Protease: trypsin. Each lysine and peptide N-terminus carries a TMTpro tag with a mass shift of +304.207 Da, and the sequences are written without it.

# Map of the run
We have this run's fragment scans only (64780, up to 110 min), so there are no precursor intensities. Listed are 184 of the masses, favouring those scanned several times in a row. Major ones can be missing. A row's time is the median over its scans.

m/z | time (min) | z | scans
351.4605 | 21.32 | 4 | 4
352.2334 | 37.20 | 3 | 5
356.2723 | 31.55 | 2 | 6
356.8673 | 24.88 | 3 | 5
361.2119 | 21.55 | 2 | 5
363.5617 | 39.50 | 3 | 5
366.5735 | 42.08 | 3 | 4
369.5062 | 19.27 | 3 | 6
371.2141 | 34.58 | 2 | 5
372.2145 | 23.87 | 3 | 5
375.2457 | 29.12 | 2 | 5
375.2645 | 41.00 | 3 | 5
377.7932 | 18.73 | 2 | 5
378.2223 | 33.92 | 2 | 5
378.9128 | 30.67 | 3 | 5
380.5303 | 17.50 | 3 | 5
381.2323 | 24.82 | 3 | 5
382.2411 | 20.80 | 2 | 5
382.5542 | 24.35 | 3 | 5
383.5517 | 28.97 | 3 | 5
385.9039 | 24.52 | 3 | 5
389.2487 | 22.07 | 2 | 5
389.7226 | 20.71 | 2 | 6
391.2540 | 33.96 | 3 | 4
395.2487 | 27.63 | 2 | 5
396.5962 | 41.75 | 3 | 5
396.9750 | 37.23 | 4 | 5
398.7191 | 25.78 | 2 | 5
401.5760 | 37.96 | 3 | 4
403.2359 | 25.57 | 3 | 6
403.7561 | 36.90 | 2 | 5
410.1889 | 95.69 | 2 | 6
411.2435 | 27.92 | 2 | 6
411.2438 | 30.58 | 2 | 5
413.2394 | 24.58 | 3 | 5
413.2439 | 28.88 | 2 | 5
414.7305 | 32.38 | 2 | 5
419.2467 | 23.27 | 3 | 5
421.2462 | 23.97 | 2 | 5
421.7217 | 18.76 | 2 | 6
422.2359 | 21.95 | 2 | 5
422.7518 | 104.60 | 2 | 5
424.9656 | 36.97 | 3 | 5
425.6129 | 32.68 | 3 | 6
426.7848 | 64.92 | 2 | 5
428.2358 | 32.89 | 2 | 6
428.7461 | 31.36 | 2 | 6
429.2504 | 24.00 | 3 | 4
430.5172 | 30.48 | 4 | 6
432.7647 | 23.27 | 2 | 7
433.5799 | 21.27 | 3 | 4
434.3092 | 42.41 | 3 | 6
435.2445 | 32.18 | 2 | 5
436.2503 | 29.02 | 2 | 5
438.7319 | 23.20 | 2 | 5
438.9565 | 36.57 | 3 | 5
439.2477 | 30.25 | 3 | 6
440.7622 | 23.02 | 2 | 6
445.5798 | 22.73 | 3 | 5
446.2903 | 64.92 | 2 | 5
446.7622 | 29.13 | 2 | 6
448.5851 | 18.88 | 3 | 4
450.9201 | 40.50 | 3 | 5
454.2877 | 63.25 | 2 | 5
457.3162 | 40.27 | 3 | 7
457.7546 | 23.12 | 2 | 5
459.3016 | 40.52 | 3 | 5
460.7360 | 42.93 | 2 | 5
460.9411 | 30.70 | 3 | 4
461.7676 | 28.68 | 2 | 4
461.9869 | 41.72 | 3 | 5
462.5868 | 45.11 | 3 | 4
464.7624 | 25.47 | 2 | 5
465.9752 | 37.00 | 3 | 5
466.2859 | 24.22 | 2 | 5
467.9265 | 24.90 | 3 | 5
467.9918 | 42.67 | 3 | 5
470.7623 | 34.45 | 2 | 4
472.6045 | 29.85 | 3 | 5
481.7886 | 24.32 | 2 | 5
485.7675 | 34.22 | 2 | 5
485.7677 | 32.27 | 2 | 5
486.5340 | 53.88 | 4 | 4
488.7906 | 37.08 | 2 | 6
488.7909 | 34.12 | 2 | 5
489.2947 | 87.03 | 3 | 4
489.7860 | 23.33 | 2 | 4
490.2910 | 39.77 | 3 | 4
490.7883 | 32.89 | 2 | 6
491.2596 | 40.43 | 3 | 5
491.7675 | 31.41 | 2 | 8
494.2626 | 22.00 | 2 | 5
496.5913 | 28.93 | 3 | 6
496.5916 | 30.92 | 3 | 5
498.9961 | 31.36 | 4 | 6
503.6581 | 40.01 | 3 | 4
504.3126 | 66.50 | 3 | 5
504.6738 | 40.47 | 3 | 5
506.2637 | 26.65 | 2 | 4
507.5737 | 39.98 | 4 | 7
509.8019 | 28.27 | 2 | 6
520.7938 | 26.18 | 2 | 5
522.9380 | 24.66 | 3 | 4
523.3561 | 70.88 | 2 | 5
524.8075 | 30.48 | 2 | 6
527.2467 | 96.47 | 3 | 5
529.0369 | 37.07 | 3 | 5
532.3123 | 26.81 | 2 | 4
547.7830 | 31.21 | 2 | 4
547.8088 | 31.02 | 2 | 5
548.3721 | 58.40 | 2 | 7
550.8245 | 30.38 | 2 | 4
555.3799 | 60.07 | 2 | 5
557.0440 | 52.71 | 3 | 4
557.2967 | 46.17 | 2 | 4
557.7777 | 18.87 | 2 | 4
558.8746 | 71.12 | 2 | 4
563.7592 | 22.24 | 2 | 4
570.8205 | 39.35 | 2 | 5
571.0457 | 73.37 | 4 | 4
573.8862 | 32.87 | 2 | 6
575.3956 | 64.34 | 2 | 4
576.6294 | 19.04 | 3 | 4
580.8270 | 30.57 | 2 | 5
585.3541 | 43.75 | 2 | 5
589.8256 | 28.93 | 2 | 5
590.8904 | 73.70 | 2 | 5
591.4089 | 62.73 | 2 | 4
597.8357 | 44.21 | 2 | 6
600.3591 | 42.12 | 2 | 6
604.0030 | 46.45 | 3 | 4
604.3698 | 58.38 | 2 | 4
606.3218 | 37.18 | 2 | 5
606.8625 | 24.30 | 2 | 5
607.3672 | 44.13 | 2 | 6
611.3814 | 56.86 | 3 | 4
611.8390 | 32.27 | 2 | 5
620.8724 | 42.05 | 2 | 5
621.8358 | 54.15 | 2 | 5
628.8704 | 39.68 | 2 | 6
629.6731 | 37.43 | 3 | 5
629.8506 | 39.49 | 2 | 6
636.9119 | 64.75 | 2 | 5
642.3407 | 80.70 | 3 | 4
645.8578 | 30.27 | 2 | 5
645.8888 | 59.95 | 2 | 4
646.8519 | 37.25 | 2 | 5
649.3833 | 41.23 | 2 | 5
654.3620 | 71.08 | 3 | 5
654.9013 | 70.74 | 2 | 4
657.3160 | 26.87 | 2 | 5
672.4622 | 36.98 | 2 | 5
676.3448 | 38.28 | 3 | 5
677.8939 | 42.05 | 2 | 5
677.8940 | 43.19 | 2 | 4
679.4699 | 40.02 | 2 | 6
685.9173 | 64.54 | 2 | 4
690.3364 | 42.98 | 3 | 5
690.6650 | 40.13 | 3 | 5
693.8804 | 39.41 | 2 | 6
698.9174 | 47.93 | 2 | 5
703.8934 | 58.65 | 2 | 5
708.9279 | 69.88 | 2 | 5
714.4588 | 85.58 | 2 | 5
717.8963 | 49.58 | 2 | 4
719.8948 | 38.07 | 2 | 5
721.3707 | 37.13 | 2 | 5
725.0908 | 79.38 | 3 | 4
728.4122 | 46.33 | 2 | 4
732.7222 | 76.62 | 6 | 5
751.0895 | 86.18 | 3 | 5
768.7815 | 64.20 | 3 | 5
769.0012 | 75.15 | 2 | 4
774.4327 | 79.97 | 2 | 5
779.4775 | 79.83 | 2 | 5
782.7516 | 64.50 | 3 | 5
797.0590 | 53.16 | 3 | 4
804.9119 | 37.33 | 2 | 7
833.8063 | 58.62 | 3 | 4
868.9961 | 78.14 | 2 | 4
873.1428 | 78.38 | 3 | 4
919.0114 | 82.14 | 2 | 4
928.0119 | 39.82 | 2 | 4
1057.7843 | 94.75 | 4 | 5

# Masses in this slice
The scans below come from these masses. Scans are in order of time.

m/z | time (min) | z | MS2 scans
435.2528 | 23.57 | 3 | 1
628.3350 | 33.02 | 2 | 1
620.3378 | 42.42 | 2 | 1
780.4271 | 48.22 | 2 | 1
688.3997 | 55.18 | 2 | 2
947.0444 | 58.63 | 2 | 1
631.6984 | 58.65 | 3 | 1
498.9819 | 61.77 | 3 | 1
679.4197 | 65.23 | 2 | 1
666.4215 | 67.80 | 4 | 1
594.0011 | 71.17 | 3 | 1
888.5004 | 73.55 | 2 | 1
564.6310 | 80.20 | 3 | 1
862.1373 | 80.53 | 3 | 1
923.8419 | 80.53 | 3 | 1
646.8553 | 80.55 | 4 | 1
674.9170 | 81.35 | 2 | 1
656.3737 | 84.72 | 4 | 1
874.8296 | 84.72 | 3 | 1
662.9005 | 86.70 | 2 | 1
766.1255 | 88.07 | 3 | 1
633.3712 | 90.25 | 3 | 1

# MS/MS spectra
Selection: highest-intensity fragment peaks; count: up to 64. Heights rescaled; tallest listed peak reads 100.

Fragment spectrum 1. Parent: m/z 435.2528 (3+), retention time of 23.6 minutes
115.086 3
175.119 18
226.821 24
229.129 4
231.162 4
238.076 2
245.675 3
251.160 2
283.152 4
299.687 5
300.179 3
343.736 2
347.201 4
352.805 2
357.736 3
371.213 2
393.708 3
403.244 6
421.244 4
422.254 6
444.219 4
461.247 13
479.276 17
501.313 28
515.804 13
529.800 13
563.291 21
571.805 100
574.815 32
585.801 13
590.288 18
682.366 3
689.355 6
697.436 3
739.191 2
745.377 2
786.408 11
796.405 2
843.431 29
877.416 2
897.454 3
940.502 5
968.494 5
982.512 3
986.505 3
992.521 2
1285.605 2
Peak identities: y8 843.43 | b2-NH3 501.31 | y5 590.29 | y1 175.12 | b6^2+ 479.28 | b7^2+ 529.80 | y4 461.25 | y7 786.41 | y6 689.36 | b5^2+ 422.25 | b3-NH3^2+ 299.69 | y4-NH3 444.22 | y2-NH3 229.13 | b1^2+ 231.16 | y3 347.20 | y7^2+ 393.71 | b4^2+ 357.74 | b4-NH3 697.44 | b2-NH3^2+ 251.16
Candidates, best first:
1. RGPVENTAR 99%

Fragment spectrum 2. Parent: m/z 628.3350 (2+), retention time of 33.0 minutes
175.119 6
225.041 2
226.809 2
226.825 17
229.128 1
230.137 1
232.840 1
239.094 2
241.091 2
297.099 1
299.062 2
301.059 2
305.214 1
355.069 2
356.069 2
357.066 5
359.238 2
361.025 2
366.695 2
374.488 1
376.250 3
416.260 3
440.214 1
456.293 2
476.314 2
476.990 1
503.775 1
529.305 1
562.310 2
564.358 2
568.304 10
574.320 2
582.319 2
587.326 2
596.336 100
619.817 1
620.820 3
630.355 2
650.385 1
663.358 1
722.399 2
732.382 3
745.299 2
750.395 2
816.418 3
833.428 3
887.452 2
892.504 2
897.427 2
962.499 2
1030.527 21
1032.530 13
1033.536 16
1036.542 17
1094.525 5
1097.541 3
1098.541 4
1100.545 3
Peak identities: p-CH4SO^2+ 596.34 | y1 175.12 | b6-CH4SO 833.43 | y8-CH4SO 816.42 | b1 376.25 | b5-H2O 732.38 | b3 562.31 | y6-CH4SO 630.36 | y3 359.24 | b6 897.43 | a5 722.40 | b5 750.40 | y5-CH4SO 529.31 | b4 663.36 | p-NH3^2+ 619.82 | y2-NH3 229.13 | intact tag 305.21
Candidates, best first:
1. AGQ[+0.9840]TSM[+15.9949]IAR 80%
2. another sequence or form 20%

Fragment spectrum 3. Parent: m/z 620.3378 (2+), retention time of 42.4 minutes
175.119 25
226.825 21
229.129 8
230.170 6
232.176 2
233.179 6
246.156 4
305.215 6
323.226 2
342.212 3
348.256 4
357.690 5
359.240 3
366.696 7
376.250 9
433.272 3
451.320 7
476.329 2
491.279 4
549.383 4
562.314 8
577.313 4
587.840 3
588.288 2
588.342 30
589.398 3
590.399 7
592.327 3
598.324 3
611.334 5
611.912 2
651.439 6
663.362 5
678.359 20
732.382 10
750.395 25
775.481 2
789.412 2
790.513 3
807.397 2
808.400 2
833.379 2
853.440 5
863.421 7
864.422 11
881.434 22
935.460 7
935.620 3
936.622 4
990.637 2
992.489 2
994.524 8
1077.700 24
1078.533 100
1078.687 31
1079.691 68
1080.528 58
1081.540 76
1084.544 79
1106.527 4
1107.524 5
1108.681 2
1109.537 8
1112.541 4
Peak identities: b5 750.40 | y1 175.12 | b6 881.43 | y6 678.36 | y8 864.42 | b5-H2O 732.38 | b1 376.25 | b3 562.31 | y2-NH3 229.13 | b7 994.52 | b6-H2O 863.42 | intact tag 305.22 | a6 853.44 | b4 663.36 | p-H2O^2+ 611.33 | a1 348.26 | y2 246.16 | y5 577.31 | y3 359.24 | y3-NH3 342.21 | b2 433.27 | y7 807.40
Candidates, best first:
1. AGQ[+0.9840]TSMIAR 99%

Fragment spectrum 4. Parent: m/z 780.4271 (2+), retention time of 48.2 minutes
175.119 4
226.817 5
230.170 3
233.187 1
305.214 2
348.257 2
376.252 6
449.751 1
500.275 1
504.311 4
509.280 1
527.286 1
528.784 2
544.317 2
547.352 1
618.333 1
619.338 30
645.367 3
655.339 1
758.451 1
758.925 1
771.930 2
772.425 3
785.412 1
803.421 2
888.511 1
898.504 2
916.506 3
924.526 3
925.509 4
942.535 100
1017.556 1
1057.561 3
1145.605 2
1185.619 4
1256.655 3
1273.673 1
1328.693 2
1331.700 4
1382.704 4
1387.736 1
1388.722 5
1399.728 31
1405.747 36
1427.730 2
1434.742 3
Peak identities: -
Candidates, best first: unassigned

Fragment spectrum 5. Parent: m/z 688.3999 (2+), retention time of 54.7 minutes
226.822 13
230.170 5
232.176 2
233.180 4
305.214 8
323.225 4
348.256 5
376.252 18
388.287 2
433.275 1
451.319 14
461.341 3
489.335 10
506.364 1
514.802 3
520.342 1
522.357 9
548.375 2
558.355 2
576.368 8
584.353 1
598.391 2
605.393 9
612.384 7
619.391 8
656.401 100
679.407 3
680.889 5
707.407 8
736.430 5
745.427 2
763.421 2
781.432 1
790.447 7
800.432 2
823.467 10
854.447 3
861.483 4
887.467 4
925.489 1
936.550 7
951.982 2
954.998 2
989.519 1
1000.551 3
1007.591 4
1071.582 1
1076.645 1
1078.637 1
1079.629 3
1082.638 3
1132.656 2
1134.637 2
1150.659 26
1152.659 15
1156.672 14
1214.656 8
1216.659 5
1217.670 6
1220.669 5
Peak identities: p-CH4SO^2+ 656.40 | b1 376.25 | y1 451.32 | y5-CH4SO 823.47 | b2 489.34 | y2 522.36 | y3-CH4SO 605.39 | b3 576.37 | b4 707.41 | intact tag 305.21 | b5-CH4SO 790.45 | y6-CH4SO 936.55 | a1 348.26 | y4-CH4SO 736.43 | b6-CH4SO 861.48 | y5 887.47 | b5 854.45 | y6 1000.55 | a2 461.34 | a3 548.38 | b3-H2O 558.36 | y4 800.43 | b6 925.49
Candidates, best first:
1. ALSMM[+15.9949]AK 95%

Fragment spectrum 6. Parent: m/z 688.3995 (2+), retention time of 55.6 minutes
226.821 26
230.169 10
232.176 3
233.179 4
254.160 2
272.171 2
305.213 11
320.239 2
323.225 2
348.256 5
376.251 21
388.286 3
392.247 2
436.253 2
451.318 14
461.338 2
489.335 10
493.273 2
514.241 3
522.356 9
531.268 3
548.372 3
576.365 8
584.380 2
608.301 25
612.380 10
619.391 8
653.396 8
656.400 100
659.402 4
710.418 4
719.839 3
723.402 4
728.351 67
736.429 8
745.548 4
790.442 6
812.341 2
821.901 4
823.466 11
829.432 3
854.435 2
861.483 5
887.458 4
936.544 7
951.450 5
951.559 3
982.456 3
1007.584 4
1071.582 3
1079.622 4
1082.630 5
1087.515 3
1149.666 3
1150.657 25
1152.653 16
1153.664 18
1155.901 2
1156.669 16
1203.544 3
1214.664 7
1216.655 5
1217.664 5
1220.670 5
Same precursor as scan 5. A modification may sit on another residue here, which would move the fragments between the two sites. Shared peaks include that scan's b1, b2, b3, b5, y1, y2 and y5.
Peak identities: p-CH4SO^2+ 656.40 | b1 376.25 | y1 451.32 | intact tag 305.21 | y5-CH4SO 823.47 | b2 489.34 | y2 522.36 | b3 576.37 | y3 653.40 | y4-CH4SO 736.43 | y6-CH4SO 936.54 | b5-CH4SO 790.44 | a1 348.26 | b6-CH4SO 861.48 | b4-CH4SO 659.40 | y5 887.46 | b4 723.40 | a3 548.37 | a2 461.34 | b5 854.44
Candidates, best first:
1. ALSM[+15.9949]MAK 99%

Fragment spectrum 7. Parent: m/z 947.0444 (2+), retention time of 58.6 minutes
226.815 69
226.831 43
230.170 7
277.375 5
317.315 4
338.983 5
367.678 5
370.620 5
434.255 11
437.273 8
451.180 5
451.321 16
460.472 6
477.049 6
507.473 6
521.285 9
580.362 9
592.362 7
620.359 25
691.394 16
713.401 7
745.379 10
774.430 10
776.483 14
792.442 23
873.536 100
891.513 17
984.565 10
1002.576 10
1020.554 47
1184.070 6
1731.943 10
Peak identities: y5 873.54 | b7 1020.55 | b3 620.36 | b5 792.44 | b6 891.51 | b4 691.39 | y1 451.32 | y4 776.48 | b1 434.26 | y6-H2O 984.57 | b5-H2O 774.43 | y6 1002.58 | y2 580.36 | b2 521.29 | a3 592.36
Candidates, best first:
1. ESVATVEPPVEK 99%

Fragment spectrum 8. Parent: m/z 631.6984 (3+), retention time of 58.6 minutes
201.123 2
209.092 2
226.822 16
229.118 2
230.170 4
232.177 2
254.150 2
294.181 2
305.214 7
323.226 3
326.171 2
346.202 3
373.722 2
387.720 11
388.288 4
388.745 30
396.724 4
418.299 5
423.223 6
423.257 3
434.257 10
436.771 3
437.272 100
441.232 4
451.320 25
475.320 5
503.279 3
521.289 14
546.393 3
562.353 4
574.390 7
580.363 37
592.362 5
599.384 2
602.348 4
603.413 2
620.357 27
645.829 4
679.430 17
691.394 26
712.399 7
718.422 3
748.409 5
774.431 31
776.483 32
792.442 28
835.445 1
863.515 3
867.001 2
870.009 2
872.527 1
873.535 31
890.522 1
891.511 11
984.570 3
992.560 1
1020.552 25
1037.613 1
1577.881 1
The same neutral mass as scan 7, in a different charge state and at about the same time. Recurring here: scan 7's b4, b5, b6, b7, y1, y2, y4 and y5.
Peak identities: y5^2+ 437.27 | y2 580.36 | y4 776.48 | b5-H2O 774.43 | y5 873.54 | y4^2+ 388.75 | b5 792.44 | b3 620.36 | b4 691.39 | b7 1020.55 | y1 451.32 | y3 679.43 | b2 521.29 | b6 891.51 | b1 434.26 | intact tag 305.21 | internal VEPP 423.22 | a3 592.36 | y2-H2O 562.35 | b3-H2O 602.35 | a6 863.52 | b2-H2O 503.28 | y6-H2O 984.57 | internal PPV 294.18 | internal VE 229.12 | internal VEP 326.17 | internal TV 201.12 | a7 992.56
Candidates, best first:
1. ESVATVEPPVEK 99%

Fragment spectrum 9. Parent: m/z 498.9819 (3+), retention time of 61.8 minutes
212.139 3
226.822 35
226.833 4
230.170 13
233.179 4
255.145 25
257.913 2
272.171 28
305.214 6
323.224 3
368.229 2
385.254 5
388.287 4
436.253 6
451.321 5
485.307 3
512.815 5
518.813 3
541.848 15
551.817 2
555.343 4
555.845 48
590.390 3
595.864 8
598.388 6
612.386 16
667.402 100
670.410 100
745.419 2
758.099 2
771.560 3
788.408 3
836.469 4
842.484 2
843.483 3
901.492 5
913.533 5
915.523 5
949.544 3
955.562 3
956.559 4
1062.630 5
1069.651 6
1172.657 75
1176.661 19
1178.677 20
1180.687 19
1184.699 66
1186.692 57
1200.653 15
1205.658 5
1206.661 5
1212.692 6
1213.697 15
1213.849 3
Peak identities: b4^2+ 555.85 | y2 272.17 | y2-NH3 255.15 | b5^2+ 612.39 | intact tag 305.21 | b1 436.25 | y3 385.25 | y3-NH3 368.23
Candidates, best first:
1. MKELIPR 80%
2. another sequence or form 20%

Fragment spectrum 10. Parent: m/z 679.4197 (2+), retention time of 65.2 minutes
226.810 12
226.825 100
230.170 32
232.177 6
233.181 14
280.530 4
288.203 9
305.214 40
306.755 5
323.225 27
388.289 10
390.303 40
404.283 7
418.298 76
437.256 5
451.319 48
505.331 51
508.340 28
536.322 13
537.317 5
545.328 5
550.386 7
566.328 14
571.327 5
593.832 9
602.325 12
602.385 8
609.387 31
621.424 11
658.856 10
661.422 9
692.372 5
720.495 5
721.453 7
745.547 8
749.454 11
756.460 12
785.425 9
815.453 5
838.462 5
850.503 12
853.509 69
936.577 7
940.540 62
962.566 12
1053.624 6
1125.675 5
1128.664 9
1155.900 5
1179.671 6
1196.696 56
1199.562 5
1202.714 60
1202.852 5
Peak identities: b1 418.30 | y5 853.51 | y6 940.54 | b2 505.33 | y1 451.32 | intact tag 305.21 | a1 390.30 | y3 609.39 | y2 508.34 | b5 850.50 | y4 756.46 | b4 749.45 | b3 602.39 | a4 721.45
Candidates, best first:
1. ISPFTGK 99%

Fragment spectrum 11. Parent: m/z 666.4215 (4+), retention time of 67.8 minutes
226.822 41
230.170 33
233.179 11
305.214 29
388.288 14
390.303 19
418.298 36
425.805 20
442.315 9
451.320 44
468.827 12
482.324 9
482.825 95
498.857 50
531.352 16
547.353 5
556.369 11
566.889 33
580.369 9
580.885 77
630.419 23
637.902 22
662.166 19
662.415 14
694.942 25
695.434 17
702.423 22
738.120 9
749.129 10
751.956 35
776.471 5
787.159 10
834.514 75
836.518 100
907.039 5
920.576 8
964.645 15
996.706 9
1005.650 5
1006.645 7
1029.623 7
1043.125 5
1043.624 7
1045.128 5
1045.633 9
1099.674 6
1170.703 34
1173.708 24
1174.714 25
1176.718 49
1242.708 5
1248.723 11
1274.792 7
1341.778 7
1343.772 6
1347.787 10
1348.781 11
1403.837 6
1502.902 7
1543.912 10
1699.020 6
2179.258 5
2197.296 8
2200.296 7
Peak identities: b3^2+ 482.83 | b5^2+ 580.89 | y3^2+ 498.86 | y1 451.32 | b1 418.30 | y7^2+ 751.96 | intact tag 305.21 | b7^2+ 694.94 | b6^2+ 630.42 | y6^2+ 702.42 | y5^2+ 637.90 | b2^2+ 425.81 | a1 390.30 | p-NH3^4+ 662.17 | b4^2+ 531.35 | b3 964.65 | p-NH3^4+ 13C 662.42 | y4^2+ 556.37 | y11^3+ 749.13 | b11^3+ 738.12 | y2^2+ 442.32 | y3 996.71 | y5 1274.79 | y7 1502.90 | y6 1403.84 | y9 1699.02 | b8^2+ 776.47 | internal KN 547.35 | y10^2+ 907.04
Candidates, best first:
1. IKNPVVEYDLKK 99%

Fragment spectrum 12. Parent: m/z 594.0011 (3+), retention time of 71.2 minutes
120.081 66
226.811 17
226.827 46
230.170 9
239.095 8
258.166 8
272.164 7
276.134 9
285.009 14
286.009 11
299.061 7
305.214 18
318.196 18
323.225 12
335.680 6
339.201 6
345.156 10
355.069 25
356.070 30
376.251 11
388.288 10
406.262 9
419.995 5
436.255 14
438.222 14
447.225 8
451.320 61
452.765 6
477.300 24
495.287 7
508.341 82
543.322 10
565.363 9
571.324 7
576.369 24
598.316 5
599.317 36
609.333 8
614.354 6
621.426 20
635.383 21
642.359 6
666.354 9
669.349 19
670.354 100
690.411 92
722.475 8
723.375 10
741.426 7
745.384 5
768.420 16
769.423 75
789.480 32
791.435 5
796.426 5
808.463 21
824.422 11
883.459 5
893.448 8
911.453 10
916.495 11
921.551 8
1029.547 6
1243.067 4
Peak identities: y2 508.34 | immonium F 120.08 | y1 451.32 | y3 621.43 | intact tag 305.21 | b5 824.42 | b4 723.38 | b6 911.45 | b3 666.35 | y4 722.48 | b6-H2O 893.45 | b2 609.33 | b1 495.29 | a6 883.46 | a5 796.43
Candidates, best first:
1. W[+3.9949]NGGTSFTLGK 90%

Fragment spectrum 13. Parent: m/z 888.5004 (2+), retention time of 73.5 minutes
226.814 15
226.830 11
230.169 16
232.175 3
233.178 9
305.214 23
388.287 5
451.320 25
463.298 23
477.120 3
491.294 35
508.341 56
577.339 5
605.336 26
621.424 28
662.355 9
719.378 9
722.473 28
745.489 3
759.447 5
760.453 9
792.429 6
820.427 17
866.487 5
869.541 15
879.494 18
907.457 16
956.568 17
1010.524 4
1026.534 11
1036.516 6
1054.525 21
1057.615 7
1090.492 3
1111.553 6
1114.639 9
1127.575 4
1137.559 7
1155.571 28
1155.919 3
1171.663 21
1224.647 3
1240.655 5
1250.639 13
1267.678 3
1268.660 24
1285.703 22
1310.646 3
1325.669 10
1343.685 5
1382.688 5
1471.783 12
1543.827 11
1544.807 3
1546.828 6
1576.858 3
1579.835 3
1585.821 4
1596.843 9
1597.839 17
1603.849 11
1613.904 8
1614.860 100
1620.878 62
Compared with scan 12, this peptide measures about 4.00 Da lighter. The peaks in common include that scan's y1, y2, y3 and y4. Moved by the same mass: that scan's b1 to 491.29, b2 to 605.34, b3 to 662.36, b4 to 719.38, b5 to 820.43.
Peak identities: y2 508.34 | b1 491.29 | b8 1155.57 | y3 621.42 | y4 722.47 | b2 605.34 | y1 451.32 | b9 1268.66 | intact tag 305.21 | a1 463.30 | y10 1285.70 | b7 1054.53 | y9 1171.66 | p-H2O^2+ 879.49 | b5 820.43 | y6 956.57 | b6 907.46 | y5 869.54 | b9-H2O 1250.64 | a7 1026.53 | b10 1325.67 | b4 719.38 | y8 1114.64 | b3 662.36 | y7 1057.62 | b8-H2O 1137.56 | b7-H2O 1036.52 | a5 792.43 | a2 577.34 | a9 1240.66 | a8 1127.58
Candidates, best first:
1. WNGGTSFTLGK 99%

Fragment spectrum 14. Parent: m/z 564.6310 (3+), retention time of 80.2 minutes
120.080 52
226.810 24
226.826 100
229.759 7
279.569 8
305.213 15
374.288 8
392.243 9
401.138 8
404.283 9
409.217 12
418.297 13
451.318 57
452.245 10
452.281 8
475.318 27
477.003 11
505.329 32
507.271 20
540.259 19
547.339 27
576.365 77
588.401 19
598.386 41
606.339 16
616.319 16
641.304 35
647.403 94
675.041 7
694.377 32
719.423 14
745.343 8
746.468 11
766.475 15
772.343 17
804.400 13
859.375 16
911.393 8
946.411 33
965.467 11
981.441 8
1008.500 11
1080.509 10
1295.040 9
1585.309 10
Peak identities: b4 647.40 | b3 576.37 | immonium F 120.08 | y5 641.30 | y8 946.41 | b2 505.33 | y4 540.26 | y6 772.34 | y7 859.38 | intact tag 305.21 | y3 409.22 | b5 746.47 | b1 392.24
Candidates, best first:
1. SLAAVSSMTMFSR 99%

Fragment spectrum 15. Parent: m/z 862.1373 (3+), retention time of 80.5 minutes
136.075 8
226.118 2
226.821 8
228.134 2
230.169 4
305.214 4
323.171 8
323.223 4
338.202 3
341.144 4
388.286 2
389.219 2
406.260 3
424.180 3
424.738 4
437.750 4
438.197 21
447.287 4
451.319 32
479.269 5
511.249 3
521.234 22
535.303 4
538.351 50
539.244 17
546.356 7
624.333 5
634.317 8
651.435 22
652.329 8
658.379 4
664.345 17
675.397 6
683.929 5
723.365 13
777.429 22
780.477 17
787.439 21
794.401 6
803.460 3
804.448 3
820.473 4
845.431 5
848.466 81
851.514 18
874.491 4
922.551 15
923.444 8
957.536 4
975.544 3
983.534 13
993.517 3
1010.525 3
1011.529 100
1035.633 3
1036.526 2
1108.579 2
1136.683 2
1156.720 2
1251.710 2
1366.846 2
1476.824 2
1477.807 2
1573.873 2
Peak identities: b6 1011.53 | b5 848.47 | y2 538.35 | y1 451.32 | y3 651.44 | b4 777.43 | internal PPQD 438.20 | y12^2+ 787.44 | y5 851.51 | y4 780.48 | b3 664.35 | internal PPQDT 539.24 | y6 922.55 | a6 983.53 | internal PPQDTL 652.33 | immonium Y 136.08 | internal PPQ 323.17 | intact tag 305.21 | a5 820.47 | internal PQD 341.14 | b2 535.30 | b1 406.26 | y7 1035.63 | b6-H2O 993.52 | y9 1251.71 | y8 1136.68 | internal PQ 226.12 | y12 1573.87 | y11 1476.82 | b7 1108.58
Candidates, best first:
1. TEELAYPPQDTLAAELSK 99%

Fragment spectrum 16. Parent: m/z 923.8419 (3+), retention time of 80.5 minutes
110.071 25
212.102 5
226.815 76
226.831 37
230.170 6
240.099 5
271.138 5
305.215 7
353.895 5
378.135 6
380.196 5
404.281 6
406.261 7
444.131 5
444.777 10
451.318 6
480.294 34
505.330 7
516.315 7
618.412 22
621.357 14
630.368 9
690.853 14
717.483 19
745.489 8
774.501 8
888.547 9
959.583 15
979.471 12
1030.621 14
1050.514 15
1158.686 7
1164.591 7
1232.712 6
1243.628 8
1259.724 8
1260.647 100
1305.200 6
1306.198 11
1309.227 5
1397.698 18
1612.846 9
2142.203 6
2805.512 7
Peak identities: y12 1260.65 | immonium H 110.07 | b3 618.41 | b4 717.48 | y13 1397.70 | b7 959.58 | y10 1050.51 | b8 1030.62 | y9 979.47 | b6 888.55 | y12-NH3 1243.63 | b5 774.50 | b10 1259.72 | b1 406.26 | b2 505.33 | b9 1158.69 | intact tag 305.22 | internal VGN 271.14
Candidates, best first:
1. TVLVGNAAQTLHPIAGQGFNLGMR 99%

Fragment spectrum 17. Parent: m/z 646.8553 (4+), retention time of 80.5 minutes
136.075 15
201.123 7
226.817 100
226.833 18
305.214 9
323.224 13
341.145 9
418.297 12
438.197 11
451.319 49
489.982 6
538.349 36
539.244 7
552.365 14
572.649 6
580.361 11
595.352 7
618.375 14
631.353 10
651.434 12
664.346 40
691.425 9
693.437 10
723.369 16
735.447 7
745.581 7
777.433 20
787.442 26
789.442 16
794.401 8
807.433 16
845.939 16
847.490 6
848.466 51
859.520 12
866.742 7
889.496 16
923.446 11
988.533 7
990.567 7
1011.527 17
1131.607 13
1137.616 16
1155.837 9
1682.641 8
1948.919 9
The same neutral mass as scan 15, at another charge and at about the same time. Recurring here: scan 15's b3, b4, b5, b6, y1, y2, y3 and y12^2+.
Peak identities: b5 848.47 | y1 451.32 | b3 664.35 | y2 538.35 | y12^2+ 787.44 | b4 777.43 | b6 1011.53 | immonium Y 136.08 | y3 651.43 | internal PPQD 438.20 | internal PQD 341.15 | intact tag 305.21 | internal PPQDT 539.24
Candidates, best first:
1. TEELAYPPQDTLAAELSK 90%

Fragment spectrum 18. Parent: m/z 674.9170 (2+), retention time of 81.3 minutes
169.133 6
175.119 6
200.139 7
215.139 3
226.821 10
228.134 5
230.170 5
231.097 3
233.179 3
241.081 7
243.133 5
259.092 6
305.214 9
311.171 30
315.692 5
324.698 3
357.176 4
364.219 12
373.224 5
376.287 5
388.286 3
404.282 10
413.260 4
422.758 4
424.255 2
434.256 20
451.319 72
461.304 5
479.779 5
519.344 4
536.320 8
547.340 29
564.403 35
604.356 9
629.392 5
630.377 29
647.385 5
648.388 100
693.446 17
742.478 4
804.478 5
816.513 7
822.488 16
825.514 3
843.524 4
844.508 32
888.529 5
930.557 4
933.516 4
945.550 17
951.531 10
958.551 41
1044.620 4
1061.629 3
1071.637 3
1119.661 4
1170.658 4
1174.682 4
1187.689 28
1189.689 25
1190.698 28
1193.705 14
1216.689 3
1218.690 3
Peak identities: y9 945.55 | b1 404.28 | intact tag 305.21 | y1 175.12 | b4 629.39 | a1 376.29 | y8 888.53 | b2 461.30 | b6 843.52 | b5 742.48 | b6-H2O 825.51 | b8 1061.63
Candidates, best first:
1. VGPALTFALR 90%
Probable co-eluting peptide: EITPVNIEEELK (3+), giving y1 451.32 | b2 547.34 | y2 564.40 | b3 648.39 | y3 693.45 | y4 822.49 | b5 844.51 | y5 951.53 | b6 958.55 | b7 1071.64

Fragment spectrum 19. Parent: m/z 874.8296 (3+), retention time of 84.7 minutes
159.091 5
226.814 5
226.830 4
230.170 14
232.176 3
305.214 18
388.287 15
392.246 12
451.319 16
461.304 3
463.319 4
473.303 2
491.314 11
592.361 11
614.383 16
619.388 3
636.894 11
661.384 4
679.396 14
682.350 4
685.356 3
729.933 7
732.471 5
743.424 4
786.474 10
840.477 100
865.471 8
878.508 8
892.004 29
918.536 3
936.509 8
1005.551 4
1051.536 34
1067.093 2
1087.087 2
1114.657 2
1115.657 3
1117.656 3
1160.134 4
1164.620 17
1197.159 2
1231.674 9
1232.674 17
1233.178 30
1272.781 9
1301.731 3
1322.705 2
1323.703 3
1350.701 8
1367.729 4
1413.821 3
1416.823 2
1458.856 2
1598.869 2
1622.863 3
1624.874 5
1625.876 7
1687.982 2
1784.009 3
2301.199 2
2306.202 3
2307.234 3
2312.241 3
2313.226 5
Peak identities: y4 840.48 | b7 1051.54 | b10^2+ 892.00 | intact tag 305.21 | b8 1164.62 | y1 451.32 | y2 614.38 | b4 679.40 | b1 392.25 | y5^2+ 636.89 | b3 592.36 | b2 491.31 | y7^2+ 786.47 | y5 1272.78 | b6 936.51 | b5 865.47 | b9 1350.70 | y6^2+ 729.93 | immonium W 159.09 | internal LWK 732.47 | y3 743.42 | a2 463.32 | b4-H2O 661.38 | internal WK 619.39 | a9 13C 1323.70 | y6 1458.86 | a9 1322.71 | b2-H2O 473.30
Candidates, best first:
1. SVTSWADLWKPEYK 99%

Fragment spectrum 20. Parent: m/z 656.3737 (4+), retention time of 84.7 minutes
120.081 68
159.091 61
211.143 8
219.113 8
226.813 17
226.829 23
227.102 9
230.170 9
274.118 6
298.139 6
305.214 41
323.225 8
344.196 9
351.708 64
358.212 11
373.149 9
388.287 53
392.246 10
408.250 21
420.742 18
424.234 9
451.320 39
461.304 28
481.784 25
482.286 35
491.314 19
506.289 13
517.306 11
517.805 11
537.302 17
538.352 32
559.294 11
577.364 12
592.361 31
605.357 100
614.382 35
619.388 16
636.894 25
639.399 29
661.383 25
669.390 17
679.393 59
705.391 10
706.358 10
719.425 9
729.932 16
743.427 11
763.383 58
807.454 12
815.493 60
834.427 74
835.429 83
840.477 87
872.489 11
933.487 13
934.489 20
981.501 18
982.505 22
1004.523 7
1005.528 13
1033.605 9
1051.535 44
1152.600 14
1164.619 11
The same neutral mass as scan 19, in a different charge state and at about the same time. Shared peaks include scan 19's b7, b8, y1, y2, y3, y4, y5^2+ and y6^2+.
Peak identities: y4 840.48 | immonium W 159.09 | b4 679.39 | b7 1051.54 | intact tag 305.21 | y1 451.32 | y2 614.38 | b3 592.36 | b4-H2O 661.38 | y5^2+ 636.89 | b2 491.31 | y4^2+ 420.74 | y6^2+ 729.93 | b8 1164.62 | y3 743.43 | b1 392.25 | internal WAD 373.15
Candidates, best first:
1. SVTSWADLWKPEYK 99%

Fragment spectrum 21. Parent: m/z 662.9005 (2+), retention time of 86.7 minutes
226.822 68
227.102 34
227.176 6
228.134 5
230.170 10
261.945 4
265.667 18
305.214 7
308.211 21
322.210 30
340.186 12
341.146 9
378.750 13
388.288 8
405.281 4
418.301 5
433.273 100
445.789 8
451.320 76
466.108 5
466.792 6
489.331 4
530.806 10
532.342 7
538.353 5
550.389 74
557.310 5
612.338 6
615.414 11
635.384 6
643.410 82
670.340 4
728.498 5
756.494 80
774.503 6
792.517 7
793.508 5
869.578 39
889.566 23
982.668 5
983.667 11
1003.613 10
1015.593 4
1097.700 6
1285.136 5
Peak identities: -
Candidates, best first: no peptide assigned
Some peaks fit a peptide that may have been co-isolated: QPLILINPEIVK (3+), giving y1 451.32 | y2 550.39 | b3 643.41 | b4 756.49 | y4 792.52 | b5 869.58 | y5 889.57 | b6 982.67 | y6 1003.61

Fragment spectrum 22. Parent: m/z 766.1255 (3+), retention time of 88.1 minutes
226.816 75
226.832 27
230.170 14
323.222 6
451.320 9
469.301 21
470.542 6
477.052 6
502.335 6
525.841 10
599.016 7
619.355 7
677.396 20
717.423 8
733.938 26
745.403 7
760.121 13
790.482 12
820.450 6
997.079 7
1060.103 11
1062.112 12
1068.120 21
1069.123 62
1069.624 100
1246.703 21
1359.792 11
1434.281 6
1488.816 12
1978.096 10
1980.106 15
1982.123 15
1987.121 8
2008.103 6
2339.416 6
Peak identities: b8^2+ 733.94 | y11 1246.70 | b3^2+ 469.30 | b7^2+ 677.40 | p-H2O^3+ 760.12 | b9^2+ 790.48 | y13 1488.82 | y12 1359.79 | b4^2+ 525.84 | y6 717.42 | y4 502.34
Candidates, best first:
1. AKEISSELLNTILTR 99%

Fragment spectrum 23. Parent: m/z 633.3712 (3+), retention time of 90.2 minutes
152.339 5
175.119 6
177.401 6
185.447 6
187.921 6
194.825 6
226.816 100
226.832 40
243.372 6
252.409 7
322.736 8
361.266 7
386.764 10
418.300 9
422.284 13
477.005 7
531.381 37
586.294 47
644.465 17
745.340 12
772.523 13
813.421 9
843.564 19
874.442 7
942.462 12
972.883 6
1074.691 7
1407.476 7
Peak identities: y5 586.29 | b2 531.38 | b5 843.56 | b3 644.47 | b4 772.52 | y8 942.46 | y7 813.42 | b1 418.30 | y1 175.12
Candidates, best first:
1. LLLQALENIPGEQR 99%

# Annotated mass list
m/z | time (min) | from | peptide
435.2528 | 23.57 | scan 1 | RGPVENTAR
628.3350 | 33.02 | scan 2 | AGQ[+0.9840]TSM[+15.9949]IAR (uncertain)
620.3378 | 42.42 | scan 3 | AGQ[+0.9840]TSMIAR
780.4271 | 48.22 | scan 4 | not assigned
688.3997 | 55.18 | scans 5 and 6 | ALSM[+15.9949]MAK
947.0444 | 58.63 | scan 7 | ESVATVEPPVEK
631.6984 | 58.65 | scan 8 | ESVATVEPPVEK
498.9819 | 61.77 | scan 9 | MKELIPR (uncertain)
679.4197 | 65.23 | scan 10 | ISPFTGK
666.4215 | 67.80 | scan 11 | IKNPVVEYDLKK
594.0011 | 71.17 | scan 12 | W[+3.9949]NGGTSFTLGK
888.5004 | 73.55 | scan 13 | WNGGTSFTLGK
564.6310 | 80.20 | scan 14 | SLAAVSSMTMFSR
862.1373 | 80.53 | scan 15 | TEELAYPPQDTLAAELSK
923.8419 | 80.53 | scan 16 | TVLVGNAAQTLHPIAGQGFNLGMR
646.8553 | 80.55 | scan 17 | TEELAYPPQDTLAAELSK
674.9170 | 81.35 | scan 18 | VGPALTFALR
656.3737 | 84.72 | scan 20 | SVTSWADLWKPEYK
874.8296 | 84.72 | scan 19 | SVTSWADLWKPEYK
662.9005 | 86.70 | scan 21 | not assigned
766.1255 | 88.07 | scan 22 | AKEISSELLNTILTR
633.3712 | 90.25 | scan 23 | LLLQALENIPGEQR